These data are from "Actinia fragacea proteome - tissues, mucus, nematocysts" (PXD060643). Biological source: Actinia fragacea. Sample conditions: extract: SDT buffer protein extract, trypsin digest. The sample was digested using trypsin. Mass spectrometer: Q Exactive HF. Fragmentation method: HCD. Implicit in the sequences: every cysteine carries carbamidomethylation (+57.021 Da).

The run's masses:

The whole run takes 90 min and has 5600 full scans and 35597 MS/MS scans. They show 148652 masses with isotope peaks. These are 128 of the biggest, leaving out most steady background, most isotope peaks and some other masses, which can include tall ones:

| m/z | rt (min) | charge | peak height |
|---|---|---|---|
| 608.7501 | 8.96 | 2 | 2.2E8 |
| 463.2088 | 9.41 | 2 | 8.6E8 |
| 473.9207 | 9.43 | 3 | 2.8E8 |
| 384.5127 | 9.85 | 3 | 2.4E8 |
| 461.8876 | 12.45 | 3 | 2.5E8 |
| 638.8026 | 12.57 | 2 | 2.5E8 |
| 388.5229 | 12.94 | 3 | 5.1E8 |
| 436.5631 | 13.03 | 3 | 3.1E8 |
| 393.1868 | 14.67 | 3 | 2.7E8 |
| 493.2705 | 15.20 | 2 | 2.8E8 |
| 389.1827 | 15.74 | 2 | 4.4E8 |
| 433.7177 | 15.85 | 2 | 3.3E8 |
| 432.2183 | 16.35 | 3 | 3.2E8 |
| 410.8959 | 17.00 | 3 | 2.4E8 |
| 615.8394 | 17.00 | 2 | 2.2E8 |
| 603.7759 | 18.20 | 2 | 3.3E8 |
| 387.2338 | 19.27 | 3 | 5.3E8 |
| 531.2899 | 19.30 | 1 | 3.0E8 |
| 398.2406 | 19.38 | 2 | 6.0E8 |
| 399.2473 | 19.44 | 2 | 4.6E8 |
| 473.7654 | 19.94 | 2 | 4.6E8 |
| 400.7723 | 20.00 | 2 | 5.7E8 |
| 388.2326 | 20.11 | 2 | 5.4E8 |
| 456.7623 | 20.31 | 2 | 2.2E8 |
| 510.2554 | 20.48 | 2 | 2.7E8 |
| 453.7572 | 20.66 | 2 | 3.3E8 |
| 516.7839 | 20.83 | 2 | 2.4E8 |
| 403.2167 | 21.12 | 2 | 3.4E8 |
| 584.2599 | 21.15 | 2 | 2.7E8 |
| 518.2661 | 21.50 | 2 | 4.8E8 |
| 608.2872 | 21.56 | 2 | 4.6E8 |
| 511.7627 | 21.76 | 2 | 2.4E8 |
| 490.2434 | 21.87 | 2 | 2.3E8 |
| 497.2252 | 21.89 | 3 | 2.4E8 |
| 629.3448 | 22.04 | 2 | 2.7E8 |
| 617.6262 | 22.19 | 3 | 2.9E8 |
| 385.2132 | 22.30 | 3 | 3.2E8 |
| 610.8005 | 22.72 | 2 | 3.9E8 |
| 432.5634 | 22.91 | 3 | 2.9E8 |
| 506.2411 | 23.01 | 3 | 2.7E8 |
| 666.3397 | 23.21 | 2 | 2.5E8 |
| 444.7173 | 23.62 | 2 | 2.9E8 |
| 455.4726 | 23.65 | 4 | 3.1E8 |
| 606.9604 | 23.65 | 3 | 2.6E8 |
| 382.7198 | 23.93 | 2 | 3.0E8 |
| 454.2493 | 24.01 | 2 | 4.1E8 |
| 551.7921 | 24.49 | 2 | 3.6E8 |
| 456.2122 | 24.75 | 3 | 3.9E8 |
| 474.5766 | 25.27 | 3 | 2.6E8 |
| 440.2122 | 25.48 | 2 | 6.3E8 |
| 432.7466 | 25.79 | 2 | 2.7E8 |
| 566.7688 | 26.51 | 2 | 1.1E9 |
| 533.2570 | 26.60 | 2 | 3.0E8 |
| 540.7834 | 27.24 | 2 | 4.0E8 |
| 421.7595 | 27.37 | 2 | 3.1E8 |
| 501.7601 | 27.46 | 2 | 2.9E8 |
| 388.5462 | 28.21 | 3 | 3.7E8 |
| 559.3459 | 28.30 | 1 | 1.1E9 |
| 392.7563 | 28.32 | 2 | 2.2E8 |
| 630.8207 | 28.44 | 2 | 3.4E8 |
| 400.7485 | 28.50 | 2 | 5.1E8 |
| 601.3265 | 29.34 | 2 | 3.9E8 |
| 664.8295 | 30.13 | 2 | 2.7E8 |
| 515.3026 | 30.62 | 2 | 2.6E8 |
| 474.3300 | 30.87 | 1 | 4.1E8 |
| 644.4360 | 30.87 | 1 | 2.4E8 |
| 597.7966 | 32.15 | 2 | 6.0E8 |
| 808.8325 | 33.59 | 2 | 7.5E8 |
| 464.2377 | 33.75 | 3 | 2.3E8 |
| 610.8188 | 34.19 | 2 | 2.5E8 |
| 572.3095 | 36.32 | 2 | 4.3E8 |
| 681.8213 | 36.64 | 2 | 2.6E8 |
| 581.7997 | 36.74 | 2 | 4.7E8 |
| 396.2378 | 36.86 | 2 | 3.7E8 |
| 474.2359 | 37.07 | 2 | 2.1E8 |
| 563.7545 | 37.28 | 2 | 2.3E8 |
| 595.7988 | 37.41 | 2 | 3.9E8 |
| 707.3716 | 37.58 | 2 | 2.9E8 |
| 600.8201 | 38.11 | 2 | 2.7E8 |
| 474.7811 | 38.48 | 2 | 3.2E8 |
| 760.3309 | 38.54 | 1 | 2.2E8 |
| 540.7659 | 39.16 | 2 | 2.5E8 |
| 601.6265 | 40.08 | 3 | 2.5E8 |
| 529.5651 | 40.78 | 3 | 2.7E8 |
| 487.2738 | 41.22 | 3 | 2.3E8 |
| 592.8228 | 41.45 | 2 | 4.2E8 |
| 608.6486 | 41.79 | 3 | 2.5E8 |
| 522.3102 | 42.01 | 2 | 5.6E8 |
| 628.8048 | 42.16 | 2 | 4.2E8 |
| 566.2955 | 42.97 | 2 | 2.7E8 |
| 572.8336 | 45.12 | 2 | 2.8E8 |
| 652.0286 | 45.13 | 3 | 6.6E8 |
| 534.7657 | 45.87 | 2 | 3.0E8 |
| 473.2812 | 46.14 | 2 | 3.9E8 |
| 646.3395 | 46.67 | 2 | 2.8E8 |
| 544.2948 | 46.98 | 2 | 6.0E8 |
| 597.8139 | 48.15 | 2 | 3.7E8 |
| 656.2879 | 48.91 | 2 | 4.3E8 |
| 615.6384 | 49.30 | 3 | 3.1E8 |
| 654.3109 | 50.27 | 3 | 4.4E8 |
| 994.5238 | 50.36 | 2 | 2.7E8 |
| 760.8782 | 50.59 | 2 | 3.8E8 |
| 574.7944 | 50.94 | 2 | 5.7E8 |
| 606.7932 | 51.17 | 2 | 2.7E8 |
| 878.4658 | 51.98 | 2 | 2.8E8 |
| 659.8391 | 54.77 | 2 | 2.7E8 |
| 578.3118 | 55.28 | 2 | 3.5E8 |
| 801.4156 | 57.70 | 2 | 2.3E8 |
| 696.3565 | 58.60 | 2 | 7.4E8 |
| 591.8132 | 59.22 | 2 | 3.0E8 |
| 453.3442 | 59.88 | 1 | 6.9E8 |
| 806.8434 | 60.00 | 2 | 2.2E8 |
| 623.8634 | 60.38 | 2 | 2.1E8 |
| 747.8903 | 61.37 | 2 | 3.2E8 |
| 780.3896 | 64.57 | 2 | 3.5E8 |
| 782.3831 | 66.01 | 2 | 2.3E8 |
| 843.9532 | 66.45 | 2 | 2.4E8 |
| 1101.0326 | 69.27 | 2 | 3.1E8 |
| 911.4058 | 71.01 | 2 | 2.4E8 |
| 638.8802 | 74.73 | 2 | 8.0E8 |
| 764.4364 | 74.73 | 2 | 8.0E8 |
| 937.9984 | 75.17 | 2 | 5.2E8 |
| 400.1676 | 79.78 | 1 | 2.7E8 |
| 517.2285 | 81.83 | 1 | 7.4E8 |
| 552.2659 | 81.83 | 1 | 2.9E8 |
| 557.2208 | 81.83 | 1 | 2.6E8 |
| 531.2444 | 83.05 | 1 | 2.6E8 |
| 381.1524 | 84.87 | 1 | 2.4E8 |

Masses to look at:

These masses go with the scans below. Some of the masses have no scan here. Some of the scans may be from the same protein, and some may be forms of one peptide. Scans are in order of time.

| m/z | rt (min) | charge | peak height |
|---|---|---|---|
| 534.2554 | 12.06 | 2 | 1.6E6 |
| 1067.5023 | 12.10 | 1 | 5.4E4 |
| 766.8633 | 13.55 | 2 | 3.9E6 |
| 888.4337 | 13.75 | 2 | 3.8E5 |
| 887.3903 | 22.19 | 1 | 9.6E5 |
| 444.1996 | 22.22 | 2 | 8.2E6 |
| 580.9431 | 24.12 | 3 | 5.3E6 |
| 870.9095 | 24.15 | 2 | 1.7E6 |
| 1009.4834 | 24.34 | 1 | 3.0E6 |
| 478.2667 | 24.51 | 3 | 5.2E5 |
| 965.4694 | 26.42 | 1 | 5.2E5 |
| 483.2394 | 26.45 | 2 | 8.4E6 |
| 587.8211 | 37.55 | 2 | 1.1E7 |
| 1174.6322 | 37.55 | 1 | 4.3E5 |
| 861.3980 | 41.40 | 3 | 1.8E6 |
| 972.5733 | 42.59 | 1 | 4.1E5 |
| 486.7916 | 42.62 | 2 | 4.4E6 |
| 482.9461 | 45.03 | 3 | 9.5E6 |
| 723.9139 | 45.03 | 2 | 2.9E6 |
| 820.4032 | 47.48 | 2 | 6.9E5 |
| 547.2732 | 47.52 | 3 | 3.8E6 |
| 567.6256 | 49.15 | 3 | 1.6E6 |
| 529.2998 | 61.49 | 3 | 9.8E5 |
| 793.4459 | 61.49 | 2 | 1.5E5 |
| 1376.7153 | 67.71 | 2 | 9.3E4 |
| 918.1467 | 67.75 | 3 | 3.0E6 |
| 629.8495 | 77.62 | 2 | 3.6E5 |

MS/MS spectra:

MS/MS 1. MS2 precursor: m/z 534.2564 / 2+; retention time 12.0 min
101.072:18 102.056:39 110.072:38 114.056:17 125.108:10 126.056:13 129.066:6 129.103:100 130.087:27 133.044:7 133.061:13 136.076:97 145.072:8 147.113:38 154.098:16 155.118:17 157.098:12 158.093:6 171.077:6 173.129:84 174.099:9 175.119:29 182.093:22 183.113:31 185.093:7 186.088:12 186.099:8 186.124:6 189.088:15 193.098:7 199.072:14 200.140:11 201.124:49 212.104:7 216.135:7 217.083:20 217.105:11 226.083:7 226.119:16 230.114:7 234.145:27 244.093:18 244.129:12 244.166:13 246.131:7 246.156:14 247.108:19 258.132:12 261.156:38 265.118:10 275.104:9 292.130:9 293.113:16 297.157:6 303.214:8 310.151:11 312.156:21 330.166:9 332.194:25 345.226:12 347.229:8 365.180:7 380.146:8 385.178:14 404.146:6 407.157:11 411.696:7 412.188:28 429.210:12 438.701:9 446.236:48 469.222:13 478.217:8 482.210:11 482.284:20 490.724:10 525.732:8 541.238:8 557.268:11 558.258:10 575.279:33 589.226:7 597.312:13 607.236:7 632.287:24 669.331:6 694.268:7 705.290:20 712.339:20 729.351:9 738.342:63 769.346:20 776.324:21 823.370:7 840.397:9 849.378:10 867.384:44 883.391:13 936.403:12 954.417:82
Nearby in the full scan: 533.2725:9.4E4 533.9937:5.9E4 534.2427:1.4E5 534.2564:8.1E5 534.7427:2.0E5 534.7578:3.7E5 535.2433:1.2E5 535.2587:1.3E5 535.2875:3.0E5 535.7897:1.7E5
Labelled peaks: y1 +K 147.113, y2 +N 261.156, y3 +A 332.194, y4 +N 446.236, y5 +E 575.279, y6 +Y 738.342, y7 +E 867.384, y8 +S 954.417, b2 +LS 201.124, b3 +E 330.166, y1-H2O 129.103, y1-NH3 130.087, y2-NH3 244.129, y4-NH3 429.210, y5-H2O 557.268, y5-NH3 558.258, y7-H2O 849.378, y8-H2O 936.403, b2-H2O 183.113, b3-H2O 312.156, a2 173.129, internal NA-CO 158.093, internal NA 186.088, internal SE-CO 189.088, internal SE-H2O 199.072, internal SE 217.083, internal EN-H2O 226.083, internal EN 244.093, internal EY-CO 265.118, internal EY-H2O 275.104, internal EY 293.113, internal SEY 380.146, internal YEN 407.157, Imm-E 102.056, Imm-Y 136.076
Ranking:
#1 LSEYENANK, confident, 99%
From: Sorting nexin (LOC116301225, A0A6P8IHR3, Actinia tenebrosa)

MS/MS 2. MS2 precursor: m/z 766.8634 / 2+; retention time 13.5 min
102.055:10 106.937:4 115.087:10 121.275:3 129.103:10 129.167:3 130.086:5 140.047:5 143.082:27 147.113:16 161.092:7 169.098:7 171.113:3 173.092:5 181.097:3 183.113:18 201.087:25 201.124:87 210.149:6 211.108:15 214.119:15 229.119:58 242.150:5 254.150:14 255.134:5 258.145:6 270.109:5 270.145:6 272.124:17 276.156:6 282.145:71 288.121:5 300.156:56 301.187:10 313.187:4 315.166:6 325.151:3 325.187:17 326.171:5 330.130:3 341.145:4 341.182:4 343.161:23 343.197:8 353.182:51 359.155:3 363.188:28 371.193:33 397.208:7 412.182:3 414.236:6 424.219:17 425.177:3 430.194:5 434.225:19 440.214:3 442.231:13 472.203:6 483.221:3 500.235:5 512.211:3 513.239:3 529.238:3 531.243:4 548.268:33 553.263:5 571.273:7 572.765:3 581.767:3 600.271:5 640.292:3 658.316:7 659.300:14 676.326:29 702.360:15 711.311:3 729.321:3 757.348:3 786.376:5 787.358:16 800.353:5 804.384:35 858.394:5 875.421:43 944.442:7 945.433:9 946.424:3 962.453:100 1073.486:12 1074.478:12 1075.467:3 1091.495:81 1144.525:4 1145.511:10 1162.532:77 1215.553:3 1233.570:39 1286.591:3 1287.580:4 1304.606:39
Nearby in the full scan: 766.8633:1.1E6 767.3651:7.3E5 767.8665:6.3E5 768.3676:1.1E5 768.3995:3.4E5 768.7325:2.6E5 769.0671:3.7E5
Labelled peaks: y1 +K 147.113, y2 +E 276.156, y3 +S 363.188, y4 +A 434.225, y5 +N 548.268, y6 +Q 676.326, y7 +Q 804.384, y8 +A 875.421, y9 +S 962.453, y10 +E 1091.495, y11 +A 1162.532, y11^2+ 581.767, y12 +A 1233.570, y13 +A 1304.606, b2 +EV 229.119, b3 +A 300.156, b4 +A 371.193, b5 +A 442.231, b6 +E 571.273, y1-H2O 129.103, y1-NH3 130.086, y2-H2O 258.145, y5-NH3 531.243, y6-NH3 659.300, y7-H2O 786.376, y7-NH3 787.358, y8-NH3 858.394, y9-H2O 944.442, y9-NH3 945.433, y10-H2O 1073.486, y10-NH3 1074.478, y11-H2O 1144.525, y11-NH3 1145.511, y11-H2O^2+ 572.765, y12-H2O 1215.553, y13-H2O 1286.591, y13-NH3 1287.580, b2-H2O 211.108, b3-H2O 282.145, b4-H2O 353.182, b5-H2O 424.219, b6-H2O 553.263, b7-H2O 640.292, a1 102.055, a2 201.124, a4 343.197, a5 414.236, internal AA-CO 115.087, internal AA 143.082, internal VA 171.113, internal AE-CO 173.092, internal AE 201.087, internal AAA 214.119, internal VAA 242.150, internal AES-H2O 270.109, internal AAE 272.124, internal AES 288.121, internal VAAA 313.187, internal AAAE 343.161, internal AAES 359.155
Ranking:
#1 EVAAAESAQQNASEK, confident, 99%
From: Sorting nexin (LOC116301225, A0A6P8IHR3, Actinia tenebrosa)

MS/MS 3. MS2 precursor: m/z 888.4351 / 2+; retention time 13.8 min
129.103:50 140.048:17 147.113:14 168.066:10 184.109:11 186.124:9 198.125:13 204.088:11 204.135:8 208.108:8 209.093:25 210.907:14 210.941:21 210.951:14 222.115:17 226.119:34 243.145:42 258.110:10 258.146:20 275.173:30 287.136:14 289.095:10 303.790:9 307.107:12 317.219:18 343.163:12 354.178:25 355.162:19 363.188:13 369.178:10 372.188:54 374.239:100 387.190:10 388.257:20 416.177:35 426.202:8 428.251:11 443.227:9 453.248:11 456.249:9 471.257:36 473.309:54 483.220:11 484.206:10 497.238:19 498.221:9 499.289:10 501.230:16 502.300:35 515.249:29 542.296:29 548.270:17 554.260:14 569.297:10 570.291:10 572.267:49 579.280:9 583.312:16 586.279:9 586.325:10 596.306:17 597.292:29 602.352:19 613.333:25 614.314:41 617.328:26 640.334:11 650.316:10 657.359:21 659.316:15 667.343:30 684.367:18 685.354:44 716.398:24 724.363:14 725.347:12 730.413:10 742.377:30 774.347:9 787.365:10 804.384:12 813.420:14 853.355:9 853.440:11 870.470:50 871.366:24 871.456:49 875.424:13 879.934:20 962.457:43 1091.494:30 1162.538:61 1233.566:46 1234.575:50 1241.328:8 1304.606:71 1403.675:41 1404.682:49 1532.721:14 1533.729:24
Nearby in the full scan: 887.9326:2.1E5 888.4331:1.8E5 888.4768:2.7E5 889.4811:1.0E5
Labelled peaks: y1 +K 147.113, y3 +SE 363.188, y5 +NA 548.270, y7 +QQ 804.384, y8 +A 875.424, y9 +S 962.457, y10 +E 1091.494, y11 +A 1162.538, y12 +A 1233.566, y13 +A 1304.606, y14 +V 1403.675, y15 +E 1532.721, b2 +NK 243.145, b3 +E 372.188, b4 +V 471.257, b5 +A 542.296, b6 +A 613.333, b7 +A 684.367, b8 +E 813.420, y1-H2O 129.103, y2-H2O 258.146, y7-NH3 787.365, b2-NH3 226.119, b3-H2O 354.178, b3-NH3 355.162, b4-H2O 453.248, b6-NH3 596.306, b7-NH3 667.343, internal SAQ 287.136, internal AAAE 343.163, internal ESAQ 416.177, internal KEVA 428.251, y12 M+1 1234.575, y14 M+1 1404.682, y15 M+1 1533.729
Ranking:
#1 NKEVAAAESAQQNASEK isolated at M+1, confident, 99%
From: Sorting nexin (LOC116301225, A0A6P8IHR3, Actinia tenebrosa)

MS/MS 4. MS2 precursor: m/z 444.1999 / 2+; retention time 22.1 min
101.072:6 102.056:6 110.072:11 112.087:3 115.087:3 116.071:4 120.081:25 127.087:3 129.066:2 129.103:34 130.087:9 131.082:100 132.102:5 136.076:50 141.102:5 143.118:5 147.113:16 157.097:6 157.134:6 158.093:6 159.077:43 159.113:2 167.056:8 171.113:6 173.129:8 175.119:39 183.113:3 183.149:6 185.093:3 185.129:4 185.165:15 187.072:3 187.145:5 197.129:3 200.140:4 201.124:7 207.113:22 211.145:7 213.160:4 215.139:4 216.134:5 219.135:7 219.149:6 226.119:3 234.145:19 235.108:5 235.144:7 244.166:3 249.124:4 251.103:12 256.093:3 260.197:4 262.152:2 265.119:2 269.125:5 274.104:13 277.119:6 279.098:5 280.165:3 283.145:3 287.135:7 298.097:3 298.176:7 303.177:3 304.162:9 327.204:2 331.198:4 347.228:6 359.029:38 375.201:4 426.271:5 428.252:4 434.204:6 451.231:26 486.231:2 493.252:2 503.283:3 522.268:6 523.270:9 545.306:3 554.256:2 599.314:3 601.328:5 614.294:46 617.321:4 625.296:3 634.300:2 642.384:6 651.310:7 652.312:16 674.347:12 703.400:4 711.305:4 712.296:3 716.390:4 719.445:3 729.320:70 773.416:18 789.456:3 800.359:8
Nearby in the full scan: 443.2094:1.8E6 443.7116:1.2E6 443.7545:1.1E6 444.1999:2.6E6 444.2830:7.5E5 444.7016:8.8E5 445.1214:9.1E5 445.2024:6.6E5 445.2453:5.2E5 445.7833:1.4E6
Labelled peaks: y1 +R 175.119, y2 +E 304.162, y3 +F 451.231, y4 +Y 614.294, y5 +D 729.320, y6 +A 800.359, b2 +SA 159.077, b3 +D 274.104, y1-NH3 158.093, y2-NH3 287.135, y3-NH3 434.204, y5-H2O 711.305, y5-NH3 712.296, b3-H2O 256.093, a2 131.082, internal AD 187.072, internal FE-CO 249.124, internal DY-CO 251.103, internal FE 277.119, internal DY 279.098, Imm-E 102.056, Imm-R-NH3 112.087, Imm-F 120.081, Imm-Y 136.076
Ranking:
#1 SADYFER, confident, 99%
From: Sorting nexin (LOC116301225, A0A6P8IHR3, Actinia tenebrosa)

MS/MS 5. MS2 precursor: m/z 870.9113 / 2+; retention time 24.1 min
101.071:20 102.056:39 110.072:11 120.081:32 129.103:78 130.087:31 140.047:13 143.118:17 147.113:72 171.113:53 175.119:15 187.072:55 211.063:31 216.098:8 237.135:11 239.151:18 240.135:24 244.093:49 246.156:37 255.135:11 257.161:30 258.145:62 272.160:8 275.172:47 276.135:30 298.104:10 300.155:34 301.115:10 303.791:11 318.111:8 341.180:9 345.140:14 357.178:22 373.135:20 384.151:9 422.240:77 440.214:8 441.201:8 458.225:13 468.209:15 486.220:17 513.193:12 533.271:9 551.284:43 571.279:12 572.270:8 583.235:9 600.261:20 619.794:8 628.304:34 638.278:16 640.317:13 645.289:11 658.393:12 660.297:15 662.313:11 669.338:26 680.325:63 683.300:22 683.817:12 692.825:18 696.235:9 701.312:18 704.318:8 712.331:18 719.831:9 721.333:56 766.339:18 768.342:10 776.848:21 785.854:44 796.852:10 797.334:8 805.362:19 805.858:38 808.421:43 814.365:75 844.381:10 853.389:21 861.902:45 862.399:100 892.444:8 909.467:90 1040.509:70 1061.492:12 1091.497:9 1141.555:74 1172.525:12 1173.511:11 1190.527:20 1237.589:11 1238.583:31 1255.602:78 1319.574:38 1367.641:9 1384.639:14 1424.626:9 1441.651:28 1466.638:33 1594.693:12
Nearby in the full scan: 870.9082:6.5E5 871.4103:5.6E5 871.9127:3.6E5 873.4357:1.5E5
Labelled peaks: y1 +K 147.113, y2 +Q 275.172, y3 +F 422.240, y4 +E 551.284, y5 +E 680.325, y6 +K 808.421, y7 +T 909.467, y8 +M 1040.509, y9 +T 1141.555, y9^2+ 571.279, y10 +N 1255.602, y10^2+ 628.304, y11 +E 1384.639, y11^2+ 692.825, y12 +G 1441.651, y12^2+ 721.333, y13^2+ +E 785.854, y14^2+ +G 814.365, b2 +LG 171.113, b3 +E 300.155, b4 +G 357.178, b5 +E 486.220, b6 +N 600.261, b7 +T 701.312, b10 +MTK 1061.492, b11 +E 1190.527, b12 +E 1319.574, b12^2+ 660.297, b13 +F 1466.638, b14 +Q 1594.693, y1-H2O 129.103, y1-NH3 130.087, y2-H2O 257.161, y2-NH3 258.145, y4-H2O 533.271, y5-H2O 662.313, y7-NH3 892.444, y10-H2O 1237.589, y10-NH3 1238.583, y10-NH3^2+ 619.794, y11-H2O^2+ 683.817, y12-NH3 1424.626, y12-H2O^2+ 712.331, y13-H2O^2+ 776.848, y14-H2O^2+ 805.362, y14-NH3^2+ 805.858, b5-H2O 468.209, b6-NH3 583.235, b7-H2O 683.300, b11-H2O 1172.525, b11-NH3 1173.511, a2 143.118, a3 272.160, a5 458.225, a6 572.270, prec-H2O^2+ 861.902, prec-NH3^2+ 862.399, internal GE 187.072, internal NT 216.098, internal EN 244.093, internal FQ 276.135, internal GEN 301.115, internal ENT 345.140, internal GEGE 373.135, Imm-Q 101.071, Imm-E 102.056, Imm-F 120.081
Ranking:
#1 LGEGENTMTKEEFQK, confident, 99%
From: Sorting nexin (LOC116301225, A0A6P8IHR3, Actinia tenebrosa)

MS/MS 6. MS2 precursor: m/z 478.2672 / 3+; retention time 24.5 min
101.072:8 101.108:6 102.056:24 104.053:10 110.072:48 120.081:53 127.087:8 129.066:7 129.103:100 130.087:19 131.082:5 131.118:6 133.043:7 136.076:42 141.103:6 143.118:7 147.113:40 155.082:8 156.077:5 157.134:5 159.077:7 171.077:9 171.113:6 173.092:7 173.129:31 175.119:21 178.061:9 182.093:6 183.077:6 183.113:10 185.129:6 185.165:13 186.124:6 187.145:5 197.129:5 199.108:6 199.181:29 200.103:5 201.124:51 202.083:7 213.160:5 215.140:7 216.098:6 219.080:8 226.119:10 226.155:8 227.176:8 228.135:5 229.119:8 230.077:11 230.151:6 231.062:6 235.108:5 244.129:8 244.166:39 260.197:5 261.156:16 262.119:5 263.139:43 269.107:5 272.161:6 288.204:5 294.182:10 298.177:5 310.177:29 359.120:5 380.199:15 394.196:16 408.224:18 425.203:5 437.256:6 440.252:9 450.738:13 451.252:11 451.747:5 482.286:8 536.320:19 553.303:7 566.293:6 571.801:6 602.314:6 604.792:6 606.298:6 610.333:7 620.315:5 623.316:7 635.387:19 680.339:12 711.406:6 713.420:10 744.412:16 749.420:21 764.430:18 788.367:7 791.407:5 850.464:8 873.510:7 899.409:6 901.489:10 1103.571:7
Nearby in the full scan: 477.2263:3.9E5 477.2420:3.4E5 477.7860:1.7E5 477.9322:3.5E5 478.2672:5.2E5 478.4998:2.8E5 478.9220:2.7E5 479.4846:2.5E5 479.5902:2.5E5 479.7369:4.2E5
Labelled peaks: y1 +R 175.119, y4 +FLT 536.320, y5 +V 635.387, y6 +E 764.430, y7 +H 901.489, y7^2+ 451.252, y9 +AM 1103.571, b2 +KT 230.151, y3-H2O^2+ 186.124, a1 101.108, Imm-E 102.056, Imm-M 104.053, Imm-H 110.072, Imm-F 120.081
Ranking:
#1 KTVAMHEVFLTR isolated at M+1, fairly confident, 90%
From: Sorting nexin (LOC116301225, A0A6P8IHR3, Actinia tenebrosa)

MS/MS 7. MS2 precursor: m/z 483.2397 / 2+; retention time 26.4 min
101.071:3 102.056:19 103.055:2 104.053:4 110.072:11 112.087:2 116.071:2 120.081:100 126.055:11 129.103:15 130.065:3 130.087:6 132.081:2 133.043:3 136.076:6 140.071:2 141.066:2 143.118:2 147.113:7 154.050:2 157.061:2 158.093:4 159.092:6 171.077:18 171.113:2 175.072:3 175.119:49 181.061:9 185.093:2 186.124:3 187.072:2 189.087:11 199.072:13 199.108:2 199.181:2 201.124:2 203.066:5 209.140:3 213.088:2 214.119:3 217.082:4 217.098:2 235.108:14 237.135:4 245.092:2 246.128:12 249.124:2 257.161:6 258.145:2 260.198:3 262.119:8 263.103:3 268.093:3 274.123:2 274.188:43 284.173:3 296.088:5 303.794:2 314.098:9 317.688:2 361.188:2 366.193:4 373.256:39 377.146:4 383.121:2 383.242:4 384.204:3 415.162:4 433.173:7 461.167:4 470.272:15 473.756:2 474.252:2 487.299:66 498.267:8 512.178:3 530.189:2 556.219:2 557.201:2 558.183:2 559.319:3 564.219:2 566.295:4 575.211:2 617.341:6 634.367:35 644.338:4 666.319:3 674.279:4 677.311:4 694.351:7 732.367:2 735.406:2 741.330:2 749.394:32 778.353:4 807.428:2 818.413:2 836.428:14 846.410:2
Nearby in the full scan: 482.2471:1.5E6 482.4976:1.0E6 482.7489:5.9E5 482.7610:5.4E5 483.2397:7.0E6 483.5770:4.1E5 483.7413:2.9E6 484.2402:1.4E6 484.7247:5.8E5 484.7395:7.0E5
Labelled peaks: y1 +R 175.119, y2 +V 274.188, y3 +V 373.256, y4 +N 487.299, y5 +F 634.367, y5^2+ 317.688, y6 +D 749.394, y7 +S 836.428, b2 +ES 217.082, y1-NH3 158.093, y2-NH3 257.161, y4-NH3 470.272, y5-NH3 617.341, y6-NH3 732.367, y6-H2O^2+ 366.193, y7-H2O 818.413, b2-H2O 199.072, b3-H2O 314.098, b4-H2O 461.167, b5-H2O 575.211, b6-H2O 674.279, a1 102.056, a2 189.087, internal SD-CO 175.072, internal NV-CO 186.124, internal SD 203.066, internal NV 214.119, internal DF-CO 235.108, internal FN 262.119, internal DF 263.103, internal FNV 361.188, internal DFN 377.146, Imm-R-NH3 112.087, Imm-F 120.081
Ranking:
#1 ESDFNVVR, confident, 99%
From: Sorting nexin (LOC116301225, A0A6P8IHR3, Actinia tenebrosa)

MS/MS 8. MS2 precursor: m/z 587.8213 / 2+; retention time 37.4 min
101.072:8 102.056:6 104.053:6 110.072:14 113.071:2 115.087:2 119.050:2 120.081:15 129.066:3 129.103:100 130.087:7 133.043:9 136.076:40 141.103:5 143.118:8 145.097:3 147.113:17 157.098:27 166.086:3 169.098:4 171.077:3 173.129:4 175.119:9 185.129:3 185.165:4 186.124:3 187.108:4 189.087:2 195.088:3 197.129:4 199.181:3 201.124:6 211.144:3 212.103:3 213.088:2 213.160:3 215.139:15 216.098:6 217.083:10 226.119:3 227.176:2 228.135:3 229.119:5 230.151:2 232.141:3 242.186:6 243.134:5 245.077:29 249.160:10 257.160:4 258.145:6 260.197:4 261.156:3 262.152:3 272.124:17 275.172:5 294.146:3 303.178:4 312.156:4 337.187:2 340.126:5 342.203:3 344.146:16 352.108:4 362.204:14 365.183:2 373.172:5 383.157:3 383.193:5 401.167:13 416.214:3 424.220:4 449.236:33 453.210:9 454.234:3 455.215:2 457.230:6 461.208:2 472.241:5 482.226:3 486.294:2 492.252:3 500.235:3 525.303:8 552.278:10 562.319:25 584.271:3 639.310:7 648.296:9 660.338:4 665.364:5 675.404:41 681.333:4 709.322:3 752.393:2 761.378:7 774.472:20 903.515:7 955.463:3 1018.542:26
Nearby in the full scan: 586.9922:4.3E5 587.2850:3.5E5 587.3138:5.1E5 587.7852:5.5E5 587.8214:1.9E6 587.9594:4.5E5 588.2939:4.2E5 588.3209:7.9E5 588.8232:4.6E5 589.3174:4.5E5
Labelled peaks: y1 +K 147.113, y2 +Q 275.172, y3 +S 362.204, y4 +S 449.236, y5 +L 562.319, y6 +L 675.404, y7 +V 774.472, y8 +E 903.515, y9 +D 1018.542, b2 +GV 157.098, b3 +D 272.124, b4 +E 401.167, b5 +V 500.235, y1-NH3 130.087, y2-H2O 257.160, y2-NH3 258.145, b4-H2O 383.157, b5-H2O 482.226, a2 129.103, a4 373.172, a5 472.241, internal LS-CO 173.129, internal VL-CO 185.165, internal LL-CO 199.181, internal LS 201.124, internal VL 213.160, internal SQ 216.098, internal DE-CO 217.083, internal LL 227.176, internal EV 229.119, internal DE 245.077, internal EVL 342.203, internal VDE 344.146, internal LSSQ 416.214, internal DEVL 457.230, Imm-Q 101.072, Imm-E 102.056
Ranking:
#1 GVDEVLLSSQK, confident, 99%
From: Sorting nexin (LOC116301225, A0A6P8IHR3, Actinia tenebrosa)

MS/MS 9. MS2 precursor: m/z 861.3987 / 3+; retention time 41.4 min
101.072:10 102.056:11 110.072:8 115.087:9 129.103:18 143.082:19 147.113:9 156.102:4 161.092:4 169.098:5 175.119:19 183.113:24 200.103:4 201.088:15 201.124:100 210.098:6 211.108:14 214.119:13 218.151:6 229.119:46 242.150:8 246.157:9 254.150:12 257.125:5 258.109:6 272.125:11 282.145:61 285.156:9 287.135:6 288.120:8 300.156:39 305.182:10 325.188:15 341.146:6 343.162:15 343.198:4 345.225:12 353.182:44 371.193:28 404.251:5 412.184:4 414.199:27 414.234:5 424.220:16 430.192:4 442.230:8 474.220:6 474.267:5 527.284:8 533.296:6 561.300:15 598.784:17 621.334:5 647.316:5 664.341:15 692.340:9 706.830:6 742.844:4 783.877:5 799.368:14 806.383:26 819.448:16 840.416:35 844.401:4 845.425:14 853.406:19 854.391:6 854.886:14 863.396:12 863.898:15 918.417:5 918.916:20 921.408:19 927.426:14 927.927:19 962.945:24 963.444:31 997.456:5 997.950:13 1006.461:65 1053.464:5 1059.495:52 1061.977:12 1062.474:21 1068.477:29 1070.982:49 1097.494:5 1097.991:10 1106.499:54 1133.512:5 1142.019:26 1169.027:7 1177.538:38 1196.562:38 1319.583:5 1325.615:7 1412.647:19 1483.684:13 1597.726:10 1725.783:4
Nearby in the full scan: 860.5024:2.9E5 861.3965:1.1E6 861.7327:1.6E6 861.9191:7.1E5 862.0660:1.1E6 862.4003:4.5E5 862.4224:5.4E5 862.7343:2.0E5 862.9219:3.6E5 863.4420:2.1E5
Against scan 2, the neutral mass is about 1049.46 Da heavier. The peaks in common include that scan's b2, b3, b4 and b5. Shifted by that mass: scan 2's y1 to 1196.562 (y10 here), y2 to 1325.615 (y11 here), y3 to 1412.647 (y12 here), y4 to 1483.684 (y13 here), y5 to 1597.726 (y14 here).
Labelled peaks: y1 +R 175.119, y2 +A 246.157, y3 +V 345.225, y4 +E 474.267, y5 +S 561.300, y6 +M 692.340, y7 +N 806.383, y8 +D 921.408, y9 +F 1068.477, y10 +K 1196.562, y11 +E 1325.615, y12 +S 1412.647, y12^2+ 706.830, y13 +A 1483.684, y14 +N 1597.726, y14^2+ 799.368, y15 +Q 1725.783, y15^2+ 863.396, y16^2+ +Q 927.426, y17^2+ +A 962.945, y18^2+ +S 1006.461, y19^2+ +E 1070.982, y20^2+ +A 1106.499, y21^2+ +A 1142.019, y22^2+ +A 1177.538, b2 +EV 229.119, b3 +A 300.156, b4 +A 371.193, b5 +A 442.230, b22^2+ 1169.027, y15-H2O^2+ 854.391, y15-NH3^2+ 854.886, y16-H2O^2+ 918.417, y16-NH3^2+ 918.916, y18-H2O^2+ 997.456, y18-NH3^2+ 997.950, y19-H2O^2+ 1061.977, y19-NH3^2+ 1062.474, y20-H2O^2+ 1097.494, y20-NH3^2+ 1097.991, y21-NH3^2+ 1133.512, b2-H2O 211.108, b3-H2O 282.145, b4-H2O 353.182, b5-H2O 424.220, a1 102.056, a2 201.124, a4 343.198, a5 414.234, internal AA-CO 115.087, internal AA 143.082, internal AQ 200.103, internal AE 201.088, internal AAA 214.119, internal VAA 242.150, internal QQ 257.125, internal AAE 272.125, internal SAQ 287.135, internal AES 288.120, internal AAAE 343.162, Imm-Q 101.072, y15^2+ M+1 863.898, y16^2+ M+1 927.927, y17^2+ M+1 963.444
Ranking:
#1 EVAAAESAQQNASEKFDNMSEVAR, confident, 99%
From: Sorting nexin (LOC116301225, A0A6P8IHR3, Actinia tenebrosa)

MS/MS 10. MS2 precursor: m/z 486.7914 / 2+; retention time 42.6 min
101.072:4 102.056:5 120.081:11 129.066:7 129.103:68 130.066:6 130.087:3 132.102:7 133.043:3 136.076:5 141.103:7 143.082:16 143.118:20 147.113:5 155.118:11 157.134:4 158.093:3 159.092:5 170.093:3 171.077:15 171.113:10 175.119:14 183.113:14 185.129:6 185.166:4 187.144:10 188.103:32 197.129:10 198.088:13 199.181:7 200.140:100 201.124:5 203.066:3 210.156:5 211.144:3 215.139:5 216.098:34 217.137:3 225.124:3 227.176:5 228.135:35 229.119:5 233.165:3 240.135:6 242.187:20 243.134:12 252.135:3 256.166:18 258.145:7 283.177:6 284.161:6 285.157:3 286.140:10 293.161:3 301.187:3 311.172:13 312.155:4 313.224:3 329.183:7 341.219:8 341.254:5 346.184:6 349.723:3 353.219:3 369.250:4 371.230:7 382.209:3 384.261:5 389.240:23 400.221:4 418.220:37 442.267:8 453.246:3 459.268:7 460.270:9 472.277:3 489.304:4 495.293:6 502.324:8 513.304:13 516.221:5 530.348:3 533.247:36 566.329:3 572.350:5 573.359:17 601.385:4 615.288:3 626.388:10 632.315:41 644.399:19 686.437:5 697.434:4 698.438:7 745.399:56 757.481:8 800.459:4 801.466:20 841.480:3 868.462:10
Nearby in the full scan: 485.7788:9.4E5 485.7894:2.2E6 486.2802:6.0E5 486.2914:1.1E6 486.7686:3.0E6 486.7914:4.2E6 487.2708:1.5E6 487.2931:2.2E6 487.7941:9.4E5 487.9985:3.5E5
Labelled peaks: y1 +I 132.102, y3 +KE 389.240, y4 +L 502.324, y5 +A 573.359, y6 +A 644.399, y7 +L 757.481, b2 +NT 216.098, b3 +L 329.183, b4 +A 400.221, b8 841.480, y2-H2O 243.134, y3-H2O 371.230, y6-H2O 626.388, b2-H2O 198.088, b3-H2O 311.172, b3-NH3 312.155, b4-H2O 382.209, b5-H2O 453.246, b6-H2O 566.329, a2 188.103, a3 301.187, internal LAA 256.166, internal ALK 313.224, internal LAAL 369.250, internal AALK 384.261, internal ALKE 442.267, Imm-E 102.056
Ranking:
#1 NTLAALKEI, confident, 99%
From: Sorting nexin (LOC116301225, A0A6P8IHR3, Actinia tenebrosa)

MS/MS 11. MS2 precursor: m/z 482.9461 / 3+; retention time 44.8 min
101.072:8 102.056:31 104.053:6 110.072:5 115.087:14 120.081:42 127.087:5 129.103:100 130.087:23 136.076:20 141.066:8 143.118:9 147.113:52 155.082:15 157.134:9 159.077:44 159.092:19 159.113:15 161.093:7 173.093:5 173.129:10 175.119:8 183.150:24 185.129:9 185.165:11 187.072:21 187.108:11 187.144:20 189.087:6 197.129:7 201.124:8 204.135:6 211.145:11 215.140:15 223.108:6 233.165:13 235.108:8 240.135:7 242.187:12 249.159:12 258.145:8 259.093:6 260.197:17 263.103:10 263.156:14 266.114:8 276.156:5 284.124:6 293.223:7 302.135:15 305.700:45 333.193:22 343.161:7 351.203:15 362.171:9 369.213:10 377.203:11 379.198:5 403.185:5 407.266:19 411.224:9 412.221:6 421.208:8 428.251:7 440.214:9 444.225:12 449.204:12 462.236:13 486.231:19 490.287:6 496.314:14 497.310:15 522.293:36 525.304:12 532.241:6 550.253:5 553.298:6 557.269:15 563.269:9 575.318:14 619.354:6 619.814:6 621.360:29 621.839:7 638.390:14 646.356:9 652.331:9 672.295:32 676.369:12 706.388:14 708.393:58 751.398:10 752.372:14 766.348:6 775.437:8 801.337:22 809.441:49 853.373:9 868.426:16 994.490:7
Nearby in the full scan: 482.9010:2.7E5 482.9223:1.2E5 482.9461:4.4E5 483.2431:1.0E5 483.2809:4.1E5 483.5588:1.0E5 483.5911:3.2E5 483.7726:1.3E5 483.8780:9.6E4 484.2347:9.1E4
Labelled peaks: y1 +K 147.113, y2 +I 260.197, y3 +F 407.266, y3^2+ 204.135, y4 +D 522.293, y5 +V 621.360, y6 +S 708.393, y7 +T 809.441, b2 +LK 242.187, b4 +EG 428.251, b5 +P 525.304, b5^2+ 263.156, b6 +I 638.390, y1-H2O 129.103, y1-NH3 130.087, b4-NH3 411.224, a5 497.310, internal EGP-H2O 266.114, internal EGP 284.124, internal SVD 302.135, internal VDF 362.171, internal GPIT 369.213, internal TSVD 403.185, internal KEGP 412.221, internal SVDF 449.204, Imm-E 102.056, Imm-F 120.081
Ranking:
#1 LKEGPITSVDFIK, confident, 99%
From: Calbindin-32-like isoform X1 (LOC116306424, A0A6P8J2P9, Actinia tenebrosa)

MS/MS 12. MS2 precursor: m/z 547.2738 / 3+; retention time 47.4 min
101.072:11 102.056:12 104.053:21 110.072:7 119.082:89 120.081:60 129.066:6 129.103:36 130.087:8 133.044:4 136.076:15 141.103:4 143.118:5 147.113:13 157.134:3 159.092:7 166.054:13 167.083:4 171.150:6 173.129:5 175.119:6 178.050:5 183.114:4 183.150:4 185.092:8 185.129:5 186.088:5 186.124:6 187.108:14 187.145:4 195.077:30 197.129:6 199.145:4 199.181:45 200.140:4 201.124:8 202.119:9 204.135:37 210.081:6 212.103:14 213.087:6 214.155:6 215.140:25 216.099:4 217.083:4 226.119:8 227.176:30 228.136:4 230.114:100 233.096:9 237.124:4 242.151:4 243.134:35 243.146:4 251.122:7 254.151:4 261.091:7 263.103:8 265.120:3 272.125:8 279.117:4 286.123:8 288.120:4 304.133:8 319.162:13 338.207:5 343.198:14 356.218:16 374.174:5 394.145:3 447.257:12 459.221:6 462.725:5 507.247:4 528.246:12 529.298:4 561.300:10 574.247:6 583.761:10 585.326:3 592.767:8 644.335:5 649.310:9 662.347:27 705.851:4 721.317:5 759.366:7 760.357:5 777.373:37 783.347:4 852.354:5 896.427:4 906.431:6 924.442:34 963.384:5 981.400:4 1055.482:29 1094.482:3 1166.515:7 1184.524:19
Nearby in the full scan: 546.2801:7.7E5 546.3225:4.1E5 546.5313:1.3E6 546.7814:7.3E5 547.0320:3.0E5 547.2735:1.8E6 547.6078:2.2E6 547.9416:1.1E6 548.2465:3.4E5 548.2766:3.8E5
Labelled peaks: y1 +K 147.113, y2 +G 204.135, y3 +D 319.162, y4 +K 447.257, y5 +N 561.300, y6 +T 662.347, y7 +D 777.373, y8 +F 924.442, y8^2+ 462.725, y9 +M 1055.482, y9^2+ 528.246, y10 +E 1184.524, y10^2+ 592.767, y11^2+ +L 649.310, y12^2+ +I 705.851, b2 +TQ 230.114, b3 +I 343.198, b5 +LE 585.326, y1-H2O 129.103, y1-NH3 130.087, y2-H2O 186.124, y2-NH3 187.108, y6-H2O 644.335, y7-H2O 759.366, y8-H2O 906.431, y10-H2O 1166.515, y10-H2O^2+ 583.761, b2-H2O 212.103, b2-NH3 213.087, a2 202.119, internal IL-CO 199.181, internal QI-CO 214.155, internal LE-CO 215.140, internal TN 216.099, internal DT 217.083, internal IL 227.176, internal EM-CO 233.096, internal QI 242.151, internal LE 243.134, internal NK 243.146, internal MF-CO 251.122, internal EM 261.091, internal FD 263.103, internal MF 279.117, internal ILE-H2O 338.207, internal ILE 356.218, internal LEM 374.174, internal MFD 394.145, internal DTNK 459.221, Imm-Q 101.072, Imm-E 102.056, Imm-M 104.053, Imm-F 120.081
Ranking:
#1 TQILEMFDTNKDGK, confident, 99%
From: Calbindin-32-like isoform X1 (LOC116306424, A0A6P8J2P9, Actinia tenebrosa)

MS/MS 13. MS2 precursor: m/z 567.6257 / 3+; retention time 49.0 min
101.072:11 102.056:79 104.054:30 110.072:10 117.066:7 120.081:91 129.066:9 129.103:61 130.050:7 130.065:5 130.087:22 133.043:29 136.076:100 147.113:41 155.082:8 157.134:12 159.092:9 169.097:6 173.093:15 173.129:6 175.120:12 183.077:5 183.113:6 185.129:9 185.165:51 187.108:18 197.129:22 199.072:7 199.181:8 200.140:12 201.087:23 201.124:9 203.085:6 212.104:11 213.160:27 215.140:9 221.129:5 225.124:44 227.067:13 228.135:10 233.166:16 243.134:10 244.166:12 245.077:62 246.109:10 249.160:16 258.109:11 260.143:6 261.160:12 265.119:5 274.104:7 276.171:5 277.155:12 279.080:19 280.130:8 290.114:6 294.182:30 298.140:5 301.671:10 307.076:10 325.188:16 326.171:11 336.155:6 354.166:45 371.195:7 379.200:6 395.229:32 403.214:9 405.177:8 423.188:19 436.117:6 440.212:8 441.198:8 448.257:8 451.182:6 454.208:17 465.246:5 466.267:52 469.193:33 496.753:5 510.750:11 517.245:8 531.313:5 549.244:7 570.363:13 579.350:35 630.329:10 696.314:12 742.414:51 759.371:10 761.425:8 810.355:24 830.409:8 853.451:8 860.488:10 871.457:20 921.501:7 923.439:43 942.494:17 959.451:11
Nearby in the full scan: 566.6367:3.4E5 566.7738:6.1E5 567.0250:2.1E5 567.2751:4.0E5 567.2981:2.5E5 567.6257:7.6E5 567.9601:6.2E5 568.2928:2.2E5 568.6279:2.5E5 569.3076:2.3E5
Labelled peaks: y1 +K 147.113, y2 +F 294.182, y3 +T 395.229, y4 +A 466.267, y5 +L 579.350, y6 +Y 742.414, y7 +E 871.457, y8 +A 942.494, b2 +MK 260.143, b4 +QE 517.245, b5 +L 630.329, b6 +E 759.371, b7 +A 830.409, b8 +E 959.451, y1-H2O 129.103, y1-NH3 130.087, y2-H2O 276.171, y2-NH3 277.155, y4-H2O 448.257, y4-NH3^2+ 225.124, y7-H2O 853.451, internal QEL 371.195, Imm-Q 101.072, Imm-E 102.056, Imm-M 104.054, Imm-F 120.081, Imm-Y 136.076
Ranking:
#1 MKQELEAEYLATFK, confident, 99%
From: Sorting nexin (LOC116301225, A0A6P8IHR3, Actinia tenebrosa)

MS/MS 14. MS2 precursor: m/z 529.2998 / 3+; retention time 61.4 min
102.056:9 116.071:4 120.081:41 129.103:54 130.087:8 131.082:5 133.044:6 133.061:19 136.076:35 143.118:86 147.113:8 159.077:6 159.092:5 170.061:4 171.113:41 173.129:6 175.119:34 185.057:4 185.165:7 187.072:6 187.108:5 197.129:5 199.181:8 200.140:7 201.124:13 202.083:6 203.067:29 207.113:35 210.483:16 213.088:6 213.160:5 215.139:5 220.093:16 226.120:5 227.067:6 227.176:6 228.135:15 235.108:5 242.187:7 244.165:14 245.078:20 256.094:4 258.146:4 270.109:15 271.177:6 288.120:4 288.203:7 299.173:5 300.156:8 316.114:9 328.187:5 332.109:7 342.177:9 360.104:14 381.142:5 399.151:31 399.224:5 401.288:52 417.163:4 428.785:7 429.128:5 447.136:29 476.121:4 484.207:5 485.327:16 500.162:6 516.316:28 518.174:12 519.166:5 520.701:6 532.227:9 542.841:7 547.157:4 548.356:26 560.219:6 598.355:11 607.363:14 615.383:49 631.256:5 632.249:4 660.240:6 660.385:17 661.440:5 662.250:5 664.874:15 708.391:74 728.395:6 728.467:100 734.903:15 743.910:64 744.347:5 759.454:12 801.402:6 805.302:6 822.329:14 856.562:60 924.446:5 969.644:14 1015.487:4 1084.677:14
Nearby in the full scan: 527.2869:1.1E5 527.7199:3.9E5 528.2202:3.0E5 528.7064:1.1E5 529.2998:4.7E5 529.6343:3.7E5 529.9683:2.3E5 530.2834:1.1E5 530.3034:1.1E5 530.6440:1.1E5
Labelled peaks: y1 +R 175.119, y2 +L 288.203, y3 +L 401.288, y4 +D 516.316, y5 +V 615.383, y6 +L 728.467, y7 +K 856.562, y7^2+ 428.785, y8 +L 969.644, y8^2+ 485.327, y9 +D 1084.677, y9^2+ 542.841, y10^2+ +E 607.363, y11^2+ +D 664.874, y12^2+ +S 708.391, y13^2+ +A 743.910, b2 +VA 171.113, b3 +S 258.146, y2-NH3 271.177, y5-NH3 598.355, y13-H2O^2+ 734.903, b5-H2O 484.207, a2 143.118, internal AS-CO 131.082, internal AS 159.077, internal SD-H2O 185.057, internal LV-CO 185.165, internal LL-CO 199.181, internal SD 203.067, internal LV 213.160, internal DE-H2O 227.067, internal LL 227.176, internal LK 242.187, internal DE 245.078, internal LVD 328.187, internal SDE 332.109, internal DED 360.104, internal SDED 447.136, Imm-E 102.056
Ranking:
#1 VASDEDLKLVDLLR, confident, 99%
From: Sorting nexin (LOC116301225, A0A6P8IHR3, Actinia tenebrosa)

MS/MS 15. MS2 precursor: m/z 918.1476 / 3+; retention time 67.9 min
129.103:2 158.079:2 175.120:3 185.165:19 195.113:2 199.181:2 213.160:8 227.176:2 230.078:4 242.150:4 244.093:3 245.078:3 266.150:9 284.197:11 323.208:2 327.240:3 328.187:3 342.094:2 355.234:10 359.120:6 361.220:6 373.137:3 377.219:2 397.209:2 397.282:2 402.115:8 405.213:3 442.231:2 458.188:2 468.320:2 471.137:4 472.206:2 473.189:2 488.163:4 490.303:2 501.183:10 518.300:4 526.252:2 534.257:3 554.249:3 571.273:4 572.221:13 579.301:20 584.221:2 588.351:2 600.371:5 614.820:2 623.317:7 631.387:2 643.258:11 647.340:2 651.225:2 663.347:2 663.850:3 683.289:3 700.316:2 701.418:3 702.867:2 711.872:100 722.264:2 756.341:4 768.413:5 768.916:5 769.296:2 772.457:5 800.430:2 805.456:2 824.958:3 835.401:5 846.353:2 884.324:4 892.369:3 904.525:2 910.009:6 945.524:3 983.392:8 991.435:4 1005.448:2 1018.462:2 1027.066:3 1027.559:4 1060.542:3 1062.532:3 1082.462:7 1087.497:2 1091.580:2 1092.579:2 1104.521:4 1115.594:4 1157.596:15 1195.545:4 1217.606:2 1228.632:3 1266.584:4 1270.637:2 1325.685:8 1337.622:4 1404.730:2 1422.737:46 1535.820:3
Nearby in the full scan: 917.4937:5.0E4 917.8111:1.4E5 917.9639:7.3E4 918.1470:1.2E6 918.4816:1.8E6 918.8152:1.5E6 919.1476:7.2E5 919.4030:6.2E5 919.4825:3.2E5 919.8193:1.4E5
Labelled peaks: y1 +R 175.120, y3 +VS 361.220, y5 +FD 623.317, y7 +PD 835.401, y9 +PK 1060.542, y10 +P 1157.596, y10^2+ 579.301, y11 +A 1228.632, y11^2+ 614.820, y12 +P 1325.685, y12^2+ 663.347, y13 +P 1422.737, y13^2+ 711.872, y14 +I 1535.820, y14^2+ 768.413, y15^2+ +I 824.958, y17^2+ +GI 910.009, y18^2+ +A 945.524, y19^2+ +Y 1027.066, y20^2+ +E 1091.580, y23^2+ +DNE 1270.637, b2 +LV 213.160, b3 +D 328.187, b4 +N 442.231, b5 +E 571.273, b6 +E 700.316, b9 +YAG 991.435, b10 +I 1104.521, b11 +I 1217.606, y13-H2O 1404.730, y13-H2O^2+ 702.867, b5-NH3 554.249, b6-NH3 683.289, b7-NH3 846.353, b10-NH3 1087.497, a2 185.165, internal PP 195.113, internal II-CO 199.181, internal II 227.176, internal DN 230.078, internal AGI 242.150, internal NE 244.093, internal PPA 266.150, internal GII 284.197, internal PPK 323.208, internal AGII 355.234, internal DNE 359.120, internal NEE 373.137, internal GIII 397.282, internal YAGI 405.213, internal VDNE 458.188, internal DNEE 488.163, internal PPAPPK 588.351, y12^2+ M+1 663.850, y14^2+ M+1 768.916, y19^2+ M+1 1027.559
Ranking:
#1 LVDNEEYAGIIIPPAPPKPDFDVSR, confident, 99%
From: Sorting nexin (LOC116301225, A0A6P8IHR3, Actinia tenebrosa)

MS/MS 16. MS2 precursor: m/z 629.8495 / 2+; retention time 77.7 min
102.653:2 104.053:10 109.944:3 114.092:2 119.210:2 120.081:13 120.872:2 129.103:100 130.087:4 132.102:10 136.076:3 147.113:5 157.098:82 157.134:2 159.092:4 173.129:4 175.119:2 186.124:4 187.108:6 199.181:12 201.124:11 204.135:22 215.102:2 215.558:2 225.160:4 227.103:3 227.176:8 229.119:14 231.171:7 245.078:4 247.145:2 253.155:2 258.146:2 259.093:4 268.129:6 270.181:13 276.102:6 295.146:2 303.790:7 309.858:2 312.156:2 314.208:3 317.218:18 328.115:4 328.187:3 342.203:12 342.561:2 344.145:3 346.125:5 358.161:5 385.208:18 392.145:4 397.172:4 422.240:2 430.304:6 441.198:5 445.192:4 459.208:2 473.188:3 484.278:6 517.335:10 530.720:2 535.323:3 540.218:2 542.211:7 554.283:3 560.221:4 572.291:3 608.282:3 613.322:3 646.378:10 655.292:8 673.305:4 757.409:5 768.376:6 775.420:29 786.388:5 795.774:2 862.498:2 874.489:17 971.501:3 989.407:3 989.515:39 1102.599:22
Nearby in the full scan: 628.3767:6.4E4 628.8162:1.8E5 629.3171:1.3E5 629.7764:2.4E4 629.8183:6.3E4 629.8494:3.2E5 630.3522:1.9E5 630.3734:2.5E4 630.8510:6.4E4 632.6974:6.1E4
Labelled peaks: y1 +K 147.113, y2 +G 204.135, y3 +L 317.218, y4 +L 430.304, y5 +S 517.335, y6 +E 646.378, y7 +E 775.420, y8 +V 874.489, y9 +D 989.515, y10 +L 1102.599, b1 +(carb)-I 157.098, b2 +L 270.181, b3 +D 385.208, b4 +V 484.278, b5 +E 613.322, y1-NH3 130.087, y2-H2O 186.124, y2-NH3 187.108, y7-H2O 757.409, y9-H2O 971.501, a1 129.103, internal SL-CO 173.129, internal LL-CO 199.181, internal SL 201.124, internal DV 215.102, internal LL 227.176, internal LD 229.119, internal EE 259.093, internal SLL 314.208, internal EES-H2O 328.115, internal LDV 328.187, internal DVE 344.145, internal EES 346.125, internal VEE 358.161, internal VEES 445.192, internal EESL 459.208, internal DVEE 473.188
Ranking:
#1 (carb)-ILDVEESLLGK, leaning, 80%
From: Calbindin-32-like isoform X1 (LOC116306424, A0A6P8J2P9, Actinia tenebrosa), if the peptide is right

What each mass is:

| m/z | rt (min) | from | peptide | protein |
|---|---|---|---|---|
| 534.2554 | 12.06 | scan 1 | LSEYENANK | Sorting nexin (A0A6P8IHR3) |
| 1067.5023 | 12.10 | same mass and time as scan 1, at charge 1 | LSEYENANK | Sorting nexin (A0A6P8IHR3) |
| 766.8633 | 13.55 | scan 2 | EVAAAESAQQNASEK | Sorting nexin (A0A6P8IHR3) |
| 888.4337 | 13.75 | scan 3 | NKEVAAAESAQQNASEK isolated at M+1 | Sorting nexin (A0A6P8IHR3) |
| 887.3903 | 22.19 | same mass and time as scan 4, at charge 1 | SADYFER | Sorting nexin (A0A6P8IHR3) |
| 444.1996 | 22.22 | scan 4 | SADYFER | Sorting nexin (A0A6P8IHR3) |
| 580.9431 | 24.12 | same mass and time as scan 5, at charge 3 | LGEGENTMTKEEFQK | Sorting nexin (A0A6P8IHR3) |
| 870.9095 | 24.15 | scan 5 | LGEGENTMTKEEFQK | Sorting nexin (A0A6P8IHR3) |
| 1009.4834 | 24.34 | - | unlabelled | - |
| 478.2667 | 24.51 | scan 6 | KTVAMHEVFLTR isolated at M+1 | Sorting nexin (A0A6P8IHR3) |
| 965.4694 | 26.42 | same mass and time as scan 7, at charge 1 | ESDFNVVR | Sorting nexin (A0A6P8IHR3) |
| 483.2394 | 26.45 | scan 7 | ESDFNVVR | Sorting nexin (A0A6P8IHR3) |
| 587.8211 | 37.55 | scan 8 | GVDEVLLSSQK | Sorting nexin (A0A6P8IHR3) |
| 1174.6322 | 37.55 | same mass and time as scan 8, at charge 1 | GVDEVLLSSQK | Sorting nexin (A0A6P8IHR3) |
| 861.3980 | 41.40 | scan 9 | EVAAAESAQQNASEKFDNMSEVAR | Sorting nexin (A0A6P8IHR3) |
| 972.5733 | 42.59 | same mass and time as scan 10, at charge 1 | NTLAALKEI | Sorting nexin (A0A6P8IHR3) |
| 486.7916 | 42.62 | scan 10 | NTLAALKEI | Sorting nexin (A0A6P8IHR3) |
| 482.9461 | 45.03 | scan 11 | LKEGPITSVDFIK | Calbindin-32-like isoform X1 (A0A6P8J2P9) |
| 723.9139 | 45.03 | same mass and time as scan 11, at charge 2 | LKEGPITSVDFIK | Calbindin-32-like isoform X1 (A0A6P8J2P9) |
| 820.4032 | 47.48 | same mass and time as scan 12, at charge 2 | TQILEMFDTNKDGK | Calbindin-32-like isoform X1 (A0A6P8J2P9) |
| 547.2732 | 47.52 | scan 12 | TQILEMFDTNKDGK | Calbindin-32-like isoform X1 (A0A6P8J2P9) |
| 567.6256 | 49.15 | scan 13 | MKQELEAEYLATFK | Sorting nexin (A0A6P8IHR3) |
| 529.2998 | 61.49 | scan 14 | VASDEDLKLVDLLR | Sorting nexin (A0A6P8IHR3) |
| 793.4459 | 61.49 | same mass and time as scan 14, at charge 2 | VASDEDLKLVDLLR | Sorting nexin (A0A6P8IHR3) |
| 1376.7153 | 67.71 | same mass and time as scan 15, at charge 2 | LVDNEEYAGIIIPPAPPKPDFDVSR | Sorting nexin (A0A6P8IHR3) |
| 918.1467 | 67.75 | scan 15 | LVDNEEYAGIIIPPAPPKPDFDVSR | Sorting nexin (A0A6P8IHR3) |
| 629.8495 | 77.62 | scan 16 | (carb)-ILDVEESLLGK (uncertain) | Calbindin-32-like isoform X1 (A0A6P8J2P9), if the peptide is right |

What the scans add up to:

- Scans 1, 2, 3, 4, 5, 6, 7, 8, 9, 10, 13, 14 and 15: 13 peptides of Sorting nexin (LOC116301225, A0A6P8IHR3, Actinia tenebrosa). These scans cover residues 58-65, 77-101, 107-147, 191-201, 267-273, 281-294, 314-322, 331-356 and 394-402 of its 402 residues.
- Scans 11 and 12: 2 peptides of Calbindin-32-like isoform X1 (LOC116306424, A0A6P8J2P9, Actinia tenebrosa). These scans cover residues 97-109 and 243-256 of its 269 residues. Scan 16 may belong here too.